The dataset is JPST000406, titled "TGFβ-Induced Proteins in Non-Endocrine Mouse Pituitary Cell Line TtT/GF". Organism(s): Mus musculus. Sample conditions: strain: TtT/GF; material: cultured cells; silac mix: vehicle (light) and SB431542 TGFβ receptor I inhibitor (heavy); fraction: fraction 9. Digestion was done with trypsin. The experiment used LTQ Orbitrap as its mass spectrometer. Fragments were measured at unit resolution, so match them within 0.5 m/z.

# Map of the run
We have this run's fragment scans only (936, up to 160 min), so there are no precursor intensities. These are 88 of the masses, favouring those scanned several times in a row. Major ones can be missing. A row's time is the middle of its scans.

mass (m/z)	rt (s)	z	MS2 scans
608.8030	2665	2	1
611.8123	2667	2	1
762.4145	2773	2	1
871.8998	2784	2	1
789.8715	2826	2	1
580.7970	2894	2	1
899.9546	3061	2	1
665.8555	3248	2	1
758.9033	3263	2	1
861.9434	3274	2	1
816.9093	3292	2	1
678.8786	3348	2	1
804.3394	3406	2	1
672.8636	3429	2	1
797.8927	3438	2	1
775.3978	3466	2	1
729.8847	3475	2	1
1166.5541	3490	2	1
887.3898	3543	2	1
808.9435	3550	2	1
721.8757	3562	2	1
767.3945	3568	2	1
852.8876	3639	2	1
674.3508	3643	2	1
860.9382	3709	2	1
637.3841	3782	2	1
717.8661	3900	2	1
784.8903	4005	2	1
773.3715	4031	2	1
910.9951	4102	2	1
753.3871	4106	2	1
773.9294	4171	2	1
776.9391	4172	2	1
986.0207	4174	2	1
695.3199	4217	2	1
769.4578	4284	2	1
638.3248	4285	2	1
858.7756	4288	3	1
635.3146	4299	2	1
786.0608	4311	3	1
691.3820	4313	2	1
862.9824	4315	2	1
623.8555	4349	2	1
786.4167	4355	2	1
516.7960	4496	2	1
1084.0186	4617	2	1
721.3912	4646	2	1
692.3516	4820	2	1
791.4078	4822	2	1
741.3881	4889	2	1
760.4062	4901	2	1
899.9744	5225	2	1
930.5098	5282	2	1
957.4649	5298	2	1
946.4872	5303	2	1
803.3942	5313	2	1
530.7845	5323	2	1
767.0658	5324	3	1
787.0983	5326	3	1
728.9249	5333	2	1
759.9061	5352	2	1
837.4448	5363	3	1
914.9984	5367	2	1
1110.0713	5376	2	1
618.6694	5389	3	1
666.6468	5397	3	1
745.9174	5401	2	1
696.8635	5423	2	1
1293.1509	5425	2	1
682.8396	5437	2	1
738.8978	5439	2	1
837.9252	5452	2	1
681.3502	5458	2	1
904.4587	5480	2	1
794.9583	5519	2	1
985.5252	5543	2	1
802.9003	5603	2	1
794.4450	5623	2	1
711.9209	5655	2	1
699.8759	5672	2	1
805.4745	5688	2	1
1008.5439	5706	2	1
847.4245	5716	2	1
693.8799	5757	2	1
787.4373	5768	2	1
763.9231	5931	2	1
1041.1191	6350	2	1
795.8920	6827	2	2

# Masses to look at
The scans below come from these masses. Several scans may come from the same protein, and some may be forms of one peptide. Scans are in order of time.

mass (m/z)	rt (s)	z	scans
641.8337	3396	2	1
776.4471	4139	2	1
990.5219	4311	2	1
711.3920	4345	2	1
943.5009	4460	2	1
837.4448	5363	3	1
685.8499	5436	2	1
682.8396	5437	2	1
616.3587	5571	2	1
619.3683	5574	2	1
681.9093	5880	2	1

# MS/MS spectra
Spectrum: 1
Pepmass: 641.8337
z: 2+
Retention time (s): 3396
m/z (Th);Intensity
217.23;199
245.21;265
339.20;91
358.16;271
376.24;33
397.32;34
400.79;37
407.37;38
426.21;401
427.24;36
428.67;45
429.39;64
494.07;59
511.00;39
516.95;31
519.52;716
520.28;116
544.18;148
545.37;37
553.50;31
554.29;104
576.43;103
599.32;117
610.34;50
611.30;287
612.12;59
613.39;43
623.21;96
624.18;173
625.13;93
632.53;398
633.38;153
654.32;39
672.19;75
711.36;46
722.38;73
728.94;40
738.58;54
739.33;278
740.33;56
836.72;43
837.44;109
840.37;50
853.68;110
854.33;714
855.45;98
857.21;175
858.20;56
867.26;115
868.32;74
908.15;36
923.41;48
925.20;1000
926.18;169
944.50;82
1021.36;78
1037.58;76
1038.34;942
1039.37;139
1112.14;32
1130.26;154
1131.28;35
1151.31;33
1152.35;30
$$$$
Sequences that fit: {"MLLADQGQSWK[Label:13C(6)]": 0.99}
Protein: Glutathione S-transferase P 1 (Gstp1, P19157) (or a close relative)
Identified fragments:
b_2: 245.21
y_2: 339.20
b_3: 358.16
y_3: 426.21
y_3 M+1: 427.24
y_9(2+): 519.52
b_5: 544.18
b_5 M+1: 545.37
y_4: 554.29
y_10(2+): 576.43
y_5: 611.30
y_5 M+1: 612.12
p-18(2+): 632.53
b_6-18: 654.32
b_6: 672.19
b_7-18: 711.36
y_6-17: 722.38
y_6: 739.33
y_6 M+1: 740.33
b_8-17: 840.37
y_7: 854.33
y_7 M+1: 855.45
b_8: 857.21
b_8 M+1: 858.20
y_8: 925.20
y_8 M+1: 926.18
b_9: 944.50
y_9-17: 1021.36
y_9: 1038.34
y_9 M+1: 1039.37

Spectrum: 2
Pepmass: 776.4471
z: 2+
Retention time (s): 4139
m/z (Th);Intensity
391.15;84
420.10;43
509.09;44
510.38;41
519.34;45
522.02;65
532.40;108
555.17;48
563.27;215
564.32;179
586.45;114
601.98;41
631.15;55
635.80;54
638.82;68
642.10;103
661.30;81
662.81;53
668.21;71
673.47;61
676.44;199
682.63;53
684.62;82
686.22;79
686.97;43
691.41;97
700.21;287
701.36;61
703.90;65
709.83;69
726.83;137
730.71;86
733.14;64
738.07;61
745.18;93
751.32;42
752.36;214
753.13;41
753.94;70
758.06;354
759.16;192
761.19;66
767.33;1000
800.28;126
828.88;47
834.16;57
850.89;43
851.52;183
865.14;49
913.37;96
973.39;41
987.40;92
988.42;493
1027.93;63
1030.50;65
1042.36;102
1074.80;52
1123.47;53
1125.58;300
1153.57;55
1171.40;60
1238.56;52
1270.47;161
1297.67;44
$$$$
Sequences that fit: {"VTLLHHVLEEVEK[Label:13C(6)]": 0.99}
Protein: Inverted formin-2 (Inf2, Q0GNC1)
Identified fragments:
y_4: 510.38
y_9(2+): 563.27
b_10(2+): 586.45
y_11(2+): 676.44
y_12(2+): 726.83
y_6: 752.36
p-18(2+): 767.33
b_7: 800.28
y_7: 851.52
b_8: 913.37
y_8: 988.42
b_9: 1042.36
y_9: 1125.58
b_10-18: 1153.57
b_10: 1171.40
y_10: 1238.56
b_11: 1270.47

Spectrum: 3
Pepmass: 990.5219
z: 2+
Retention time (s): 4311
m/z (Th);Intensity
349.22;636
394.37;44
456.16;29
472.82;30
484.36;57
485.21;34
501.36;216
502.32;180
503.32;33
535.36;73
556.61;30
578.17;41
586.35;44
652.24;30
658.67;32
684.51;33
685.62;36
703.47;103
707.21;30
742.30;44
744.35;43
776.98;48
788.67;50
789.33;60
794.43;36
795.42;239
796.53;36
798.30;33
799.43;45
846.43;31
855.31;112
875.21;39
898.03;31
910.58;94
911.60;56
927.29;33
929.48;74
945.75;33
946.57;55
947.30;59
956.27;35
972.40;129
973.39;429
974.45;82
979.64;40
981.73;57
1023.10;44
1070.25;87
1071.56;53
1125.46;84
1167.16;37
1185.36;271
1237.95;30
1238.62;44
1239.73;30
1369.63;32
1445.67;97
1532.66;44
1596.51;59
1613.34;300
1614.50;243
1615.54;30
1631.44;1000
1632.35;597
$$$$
Sequences that fit: {"LVQAAQMLQSDPYSVPAR[Label:13C(6)]": 0.90}
Protein: Vinculin (Vcl, Q64727)
Identified fragments:
y_3: 349.22
b_4-18: 394.37
y_5: 535.36
b_7: 742.30
y_7: 795.42
y_7 M+1: 796.53
b_8: 855.31
y_8: 910.58
y_8 M+1: 911.60
b_10: 1070.25
y_10: 1125.46
b_11: 1185.36
y_11: 1238.62
y_11 M+1: 1239.73
y_12: 1369.63
b_13: 1445.67
b_14: 1532.66
b_15: 1631.44
b_15 M+1: 1632.35

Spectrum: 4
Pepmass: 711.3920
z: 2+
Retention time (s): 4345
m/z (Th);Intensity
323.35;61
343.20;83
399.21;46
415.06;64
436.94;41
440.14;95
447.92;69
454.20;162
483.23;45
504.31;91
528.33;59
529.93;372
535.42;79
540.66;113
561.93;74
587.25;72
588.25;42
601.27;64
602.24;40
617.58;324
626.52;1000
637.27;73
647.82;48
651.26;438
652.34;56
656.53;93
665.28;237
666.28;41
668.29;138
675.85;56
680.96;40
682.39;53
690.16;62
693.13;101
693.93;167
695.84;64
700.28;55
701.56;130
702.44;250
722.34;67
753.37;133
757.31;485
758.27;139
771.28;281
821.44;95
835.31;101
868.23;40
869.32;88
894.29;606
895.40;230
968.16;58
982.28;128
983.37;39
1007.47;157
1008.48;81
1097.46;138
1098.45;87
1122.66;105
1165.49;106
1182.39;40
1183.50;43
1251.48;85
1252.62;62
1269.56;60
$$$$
Sequences that fit: {"AVEDIHGLFSLSK[Label:13C(6)]": 0.99}
Protein: Eukaryotic translation initiation factor 3 subunit A (Eif3a, P23116)
Identified fragments:
b_4: 415.06
y_4: 440.14
y_8(2+): 447.92
y_9(2+): 504.31
b_5: 528.33
y_10(2+): 561.93
y_5: 587.25
y_11(2+): 626.52
a_6: 637.27
b_6: 665.28
b_6 M+1: 666.28
y_12(2+): 675.85
y_6-18: 682.39
y_6: 700.28
p-18(2+): 702.44
b_7: 722.34
y_7: 757.31
y_7 M+1: 758.27
b_8: 835.31
y_8: 894.29
y_8 M+1: 895.40
b_9: 982.28
b_9 M+1: 983.37
y_9: 1007.47
y_9 M+1: 1008.48
y_10: 1122.66
b_11: 1182.39
y_11 or b_12-18: 1251.48
b_12: 1269.56

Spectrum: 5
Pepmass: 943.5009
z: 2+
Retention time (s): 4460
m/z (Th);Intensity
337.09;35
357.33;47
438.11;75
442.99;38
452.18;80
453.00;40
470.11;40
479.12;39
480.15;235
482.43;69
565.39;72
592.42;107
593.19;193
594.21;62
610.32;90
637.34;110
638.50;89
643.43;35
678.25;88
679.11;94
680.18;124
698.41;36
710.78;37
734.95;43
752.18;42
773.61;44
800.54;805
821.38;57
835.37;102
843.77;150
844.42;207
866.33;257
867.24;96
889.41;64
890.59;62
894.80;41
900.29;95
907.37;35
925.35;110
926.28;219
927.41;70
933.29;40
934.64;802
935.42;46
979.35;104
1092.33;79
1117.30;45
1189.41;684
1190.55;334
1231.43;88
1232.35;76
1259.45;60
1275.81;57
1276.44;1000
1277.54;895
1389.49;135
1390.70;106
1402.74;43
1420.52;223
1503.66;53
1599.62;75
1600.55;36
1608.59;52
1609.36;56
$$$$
Sequences that fit: {"QASPLISPLLNDQAC[Carbamidomethyl]PR[Label:13C(6)]": 0.99}
Protein: FERM, ARHGEF and pleckstrin domain-containing protein 1 (Farp1, F8VPU2)
Identified fragments:
y_3: 438.11
b_5-18: 479.12
b_5-17: 480.15
b_6-18: 592.42
b_6-17: 593.19
b_6-17 M+1: 594.21
b_6: 610.32
y_5: 637.34
b_7-18: 679.11
b_7-17: 680.18
y_6: 752.18
y_14(2+): 800.54
y_15(2+): 844.42
y_7: 866.33
y_7 M+1: 867.24
b_9-18: 889.41
b_9: 907.37
p-18(2+): 934.64
y_8: 979.35
y_9: 1092.33
y_10: 1189.41
y_10 M+1: 1190.55
b_12-18: 1231.43
b_12-18 M+1: 1232.35
y_11-17: 1259.45
y_11: 1276.44
y_11 M+1: 1277.54
y_12: 1389.49
y_14: 1599.62
y_14 M+1: 1600.55
b_15: 1608.59

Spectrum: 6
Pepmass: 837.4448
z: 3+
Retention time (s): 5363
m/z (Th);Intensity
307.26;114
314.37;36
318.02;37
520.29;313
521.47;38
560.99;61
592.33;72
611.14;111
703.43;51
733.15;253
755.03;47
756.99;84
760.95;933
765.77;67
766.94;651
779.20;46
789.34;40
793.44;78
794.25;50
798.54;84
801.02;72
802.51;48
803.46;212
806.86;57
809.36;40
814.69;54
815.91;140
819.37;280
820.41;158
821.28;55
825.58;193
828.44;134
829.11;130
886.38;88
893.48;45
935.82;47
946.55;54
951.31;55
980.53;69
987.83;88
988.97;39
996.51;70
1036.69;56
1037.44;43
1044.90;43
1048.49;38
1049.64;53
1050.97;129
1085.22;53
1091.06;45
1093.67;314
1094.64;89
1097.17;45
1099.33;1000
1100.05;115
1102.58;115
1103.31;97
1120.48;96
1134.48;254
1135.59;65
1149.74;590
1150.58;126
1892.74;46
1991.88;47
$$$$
Sequences that fit: {"VLTPTQVMNR[Label:13C(6)]PSSISWDGLDPGK[Label:13C(6)]": 0.99}
Protein: Phosphatidylethanolamine-binding protein 1 (Pebp1, P70296)
Identified fragments:
y_3: 307.26
b_3: 314.37
y_6: 592.33
y_20(3+): 733.15
y_14-18(2+): 755.03
b_14-18(2+): 756.99
y_21-18(3+): 760.95
y_21(3+): 766.94
y_22-18(3+): 798.54
b_15(2+): 809.36
y_16(2+): 886.38
y_8: 893.48
y_9: 980.53
b_19(2+): 1044.90
y_19(2+): 1050.97
y_10: 1093.67
y_10 M+1: 1094.64
y_20(2+): 1099.33
b_20(2+): 1102.58
y_21(2+): 1149.74

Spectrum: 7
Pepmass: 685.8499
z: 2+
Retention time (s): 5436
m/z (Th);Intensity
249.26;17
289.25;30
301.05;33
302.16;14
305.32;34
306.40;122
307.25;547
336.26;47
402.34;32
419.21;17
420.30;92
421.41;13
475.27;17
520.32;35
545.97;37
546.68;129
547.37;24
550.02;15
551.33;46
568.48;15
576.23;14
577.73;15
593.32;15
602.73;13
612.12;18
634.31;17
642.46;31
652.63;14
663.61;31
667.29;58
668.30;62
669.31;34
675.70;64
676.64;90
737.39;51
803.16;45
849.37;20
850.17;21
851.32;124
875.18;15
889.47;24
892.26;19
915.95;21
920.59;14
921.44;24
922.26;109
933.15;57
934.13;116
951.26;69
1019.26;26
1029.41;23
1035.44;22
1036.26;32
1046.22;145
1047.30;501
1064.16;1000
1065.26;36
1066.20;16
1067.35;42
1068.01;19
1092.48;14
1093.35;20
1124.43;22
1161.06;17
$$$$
Sequences that fit: {"YGDLANWMIPGK[Label:13C(6)]": 0.99}
Protein: Succinyl-CoA:3-ketoacid coenzyme A transferase 1, mitochondrial (Oxct1, Q9D0K2)
Identified fragments:
y_3-18: 289.25
y_3: 307.25
b_3: 336.26
y_4-18: 402.34
y_4: 420.30
y_4 M+1: 421.41
b_5: 520.32
y_5: 551.33
p-18(2+): 676.64
y_6: 737.39
y_7: 851.32
y_8: 922.26
b_8: 951.26
y_9: 1035.44
b_9-18: 1046.22
b_9-17: 1047.30
b_9: 1064.16
b_9 M+1: 1065.26

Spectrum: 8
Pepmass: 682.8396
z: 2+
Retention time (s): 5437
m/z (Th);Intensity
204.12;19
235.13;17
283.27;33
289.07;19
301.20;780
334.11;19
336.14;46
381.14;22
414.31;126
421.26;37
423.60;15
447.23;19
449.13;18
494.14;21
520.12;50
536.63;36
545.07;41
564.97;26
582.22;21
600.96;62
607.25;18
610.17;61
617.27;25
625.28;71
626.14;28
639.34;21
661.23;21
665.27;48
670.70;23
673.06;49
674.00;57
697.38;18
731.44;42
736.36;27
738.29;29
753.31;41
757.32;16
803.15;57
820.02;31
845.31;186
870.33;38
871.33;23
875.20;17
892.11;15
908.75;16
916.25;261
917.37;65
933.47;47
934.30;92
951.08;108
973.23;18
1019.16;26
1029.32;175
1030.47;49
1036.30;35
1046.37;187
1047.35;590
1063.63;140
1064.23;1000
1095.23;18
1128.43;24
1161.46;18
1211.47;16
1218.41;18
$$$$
Relative to scan 7, this peptide measures about 6.02 Da lighter. Recurring here: scan 7's b_3, b_5, b_8 and b_9. Moved by the same mass: that scan's y_3 to 301.20, y_4 to 414.31, y_5 to 545.07, y_6 to 731.44, y_7 to 845.31.
Sequences that fit: {"YGDLANWMIPGK": 0.99}
Protein: Succinyl-CoA:3-ketoacid coenzyme A transferase 1, mitochondrial (Oxct1, Q9D0K2)
Identified fragments:
y_3: 301.20
b_3: 336.14
y_4: 414.31
b_5: 520.12
y_5: 545.07
b_6-17: 617.27
y_6: 731.44
b_7-17: 803.15
y_7: 845.31
y_8: 916.25
y_8 M+1: 917.37
b_8-18: 933.47
b_8-17: 934.30
b_8: 951.08
y_9: 1029.32
y_9 M+1: 1030.47
a_9: 1036.30
b_9-18: 1046.37
b_9-17: 1047.35
b_9: 1064.23
b_10: 1161.46
b_11: 1218.41

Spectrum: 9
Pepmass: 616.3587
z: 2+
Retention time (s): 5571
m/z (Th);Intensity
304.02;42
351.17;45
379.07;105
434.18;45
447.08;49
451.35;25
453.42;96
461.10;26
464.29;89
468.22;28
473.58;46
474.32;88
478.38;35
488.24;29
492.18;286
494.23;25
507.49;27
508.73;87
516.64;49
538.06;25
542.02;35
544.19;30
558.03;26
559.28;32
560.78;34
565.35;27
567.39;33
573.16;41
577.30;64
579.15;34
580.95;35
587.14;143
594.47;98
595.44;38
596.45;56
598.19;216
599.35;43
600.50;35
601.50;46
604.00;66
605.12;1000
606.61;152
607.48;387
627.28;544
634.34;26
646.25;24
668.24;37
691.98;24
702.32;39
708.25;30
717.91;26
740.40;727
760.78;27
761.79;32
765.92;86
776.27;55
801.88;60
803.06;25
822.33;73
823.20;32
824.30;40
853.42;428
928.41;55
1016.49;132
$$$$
Sequences that fit: {"SGAYLIPLLER": 0.99}
Protein: Probable ATP-dependent RNA helicase DDX6 (Ddx6, P54823)
Identified fragments:
y_2: 304.02
b_4: 379.07
b_5: 492.18
y_8(2+): 508.73
b_6-18: 587.14
b_6: 605.12
p-18(2+): 607.48
y_5: 627.28
b_7: 702.32
y_6: 740.40
y_7: 853.42
b_9: 928.41
y_8: 1016.49

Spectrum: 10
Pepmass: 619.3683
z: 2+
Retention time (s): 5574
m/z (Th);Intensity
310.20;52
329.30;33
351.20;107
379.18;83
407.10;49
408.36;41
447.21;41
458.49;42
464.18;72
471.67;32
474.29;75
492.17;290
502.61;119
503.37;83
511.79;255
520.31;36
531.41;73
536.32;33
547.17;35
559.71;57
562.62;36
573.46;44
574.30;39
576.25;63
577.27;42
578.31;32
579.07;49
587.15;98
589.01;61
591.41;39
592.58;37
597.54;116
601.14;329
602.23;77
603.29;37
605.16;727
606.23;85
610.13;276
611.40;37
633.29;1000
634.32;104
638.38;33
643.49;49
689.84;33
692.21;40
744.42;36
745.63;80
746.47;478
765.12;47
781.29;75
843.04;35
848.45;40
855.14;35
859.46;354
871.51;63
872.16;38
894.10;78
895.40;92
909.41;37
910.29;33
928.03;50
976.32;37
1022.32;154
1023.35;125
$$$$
Against scan 9, the neutral mass is about 6.02 Da heavier. Shared peaks include that scan's b_4, b_5 and b_6. Moved by the same mass: that scan's y_2 to 310.20, y_5 to 633.29, y_6 to 746.47, y_7 to 859.46, y_8 to 1022.32.
Sequences that fit: {"SGAYLIPLLER[Label:13C(6)]": 0.99}
Protein: Probable ATP-dependent RNA helicase DDX6 (Ddx6, P54823)
Identified fragments:
y_2: 310.20
a_4: 351.20
b_4: 379.18
b_5: 492.17
y_8(2+): 511.79
y_4: 536.32
b_6-18: 587.15
b_6: 605.16
b_6 M+1: 606.23
p-18(2+): 610.13
y_5: 633.29
y_5 M+1: 634.32
y_6: 746.47
y_7: 859.46
y_8: 1022.32
y_8 M+1: 1023.35

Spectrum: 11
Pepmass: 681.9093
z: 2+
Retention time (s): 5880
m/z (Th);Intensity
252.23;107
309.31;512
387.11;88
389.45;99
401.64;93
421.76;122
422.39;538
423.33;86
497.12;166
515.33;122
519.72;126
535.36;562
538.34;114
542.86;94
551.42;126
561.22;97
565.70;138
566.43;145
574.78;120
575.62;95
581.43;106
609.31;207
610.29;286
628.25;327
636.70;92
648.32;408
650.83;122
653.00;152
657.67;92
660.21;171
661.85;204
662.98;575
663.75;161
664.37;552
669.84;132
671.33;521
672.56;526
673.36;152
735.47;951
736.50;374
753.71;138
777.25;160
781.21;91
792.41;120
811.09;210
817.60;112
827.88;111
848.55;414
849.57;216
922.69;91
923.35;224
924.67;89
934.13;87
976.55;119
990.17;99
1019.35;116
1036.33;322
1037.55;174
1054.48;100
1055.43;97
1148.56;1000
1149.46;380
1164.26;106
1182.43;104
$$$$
Sequences that fit: {"TLGDQLSLLLGAR[Label:13C(6)]": 0.99}
Protein: C-type mannose receptor 2 (Mrc2, Q64449)
Identified fragments:
y_2: 252.23
y_3: 309.31
b_4: 387.11
y_4: 422.39
y_4 M+1: 423.33
b_5-18: 497.12
b_5: 515.33
y_5: 535.36
y_11(2+): 574.78
b_6-18: 610.29
b_6: 628.25
y_6: 648.32
p-18(2+): 672.56
y_7: 735.47
y_7 M+1: 736.50
y_8: 848.55
y_8 M+1: 849.57
y_9: 976.55
b_10: 1054.48
y_11: 1148.56
y_11 M+1: 1149.46

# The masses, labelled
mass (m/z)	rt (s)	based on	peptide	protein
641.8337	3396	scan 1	MLLADQGQSWK[Label:13C(6)]	Gstp1 (or a close relative)
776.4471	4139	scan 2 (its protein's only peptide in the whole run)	VTLLHHVLEEVEK[Label:13C(6)]	Inf2 (rests on one peptide)
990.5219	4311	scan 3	LVQAAQMLQSDPYSVPAR[Label:13C(6)]	Vcl
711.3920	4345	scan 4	AVEDIHGLFSLSK[Label:13C(6)]	Eif3a
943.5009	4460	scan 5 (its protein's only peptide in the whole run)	QASPLISPLLNDQAC[Carbamidomethyl]PR[Label:13C(6)]	Farp1 (rests on one peptide)
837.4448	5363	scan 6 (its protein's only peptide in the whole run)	VLTPTQVMNR[Label:13C(6)]PSSISWDGLDPGK[Label:13C(6)]	Pebp1 (rests on one peptide)
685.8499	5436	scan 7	YGDLANWMIPGK[Label:13C(6)]	Oxct1
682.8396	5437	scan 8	YGDLANWMIPGK	Oxct1
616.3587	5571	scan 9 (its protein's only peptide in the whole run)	SGAYLIPLLER	Ddx6 (rests on one peptide)
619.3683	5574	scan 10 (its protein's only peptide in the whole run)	SGAYLIPLLER[Label:13C(6)]	Ddx6 (rests on one peptide)
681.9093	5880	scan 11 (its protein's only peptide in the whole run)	TLGDQLSLLLGAR[Label:13C(6)]	Mrc2 (rests on one peptide)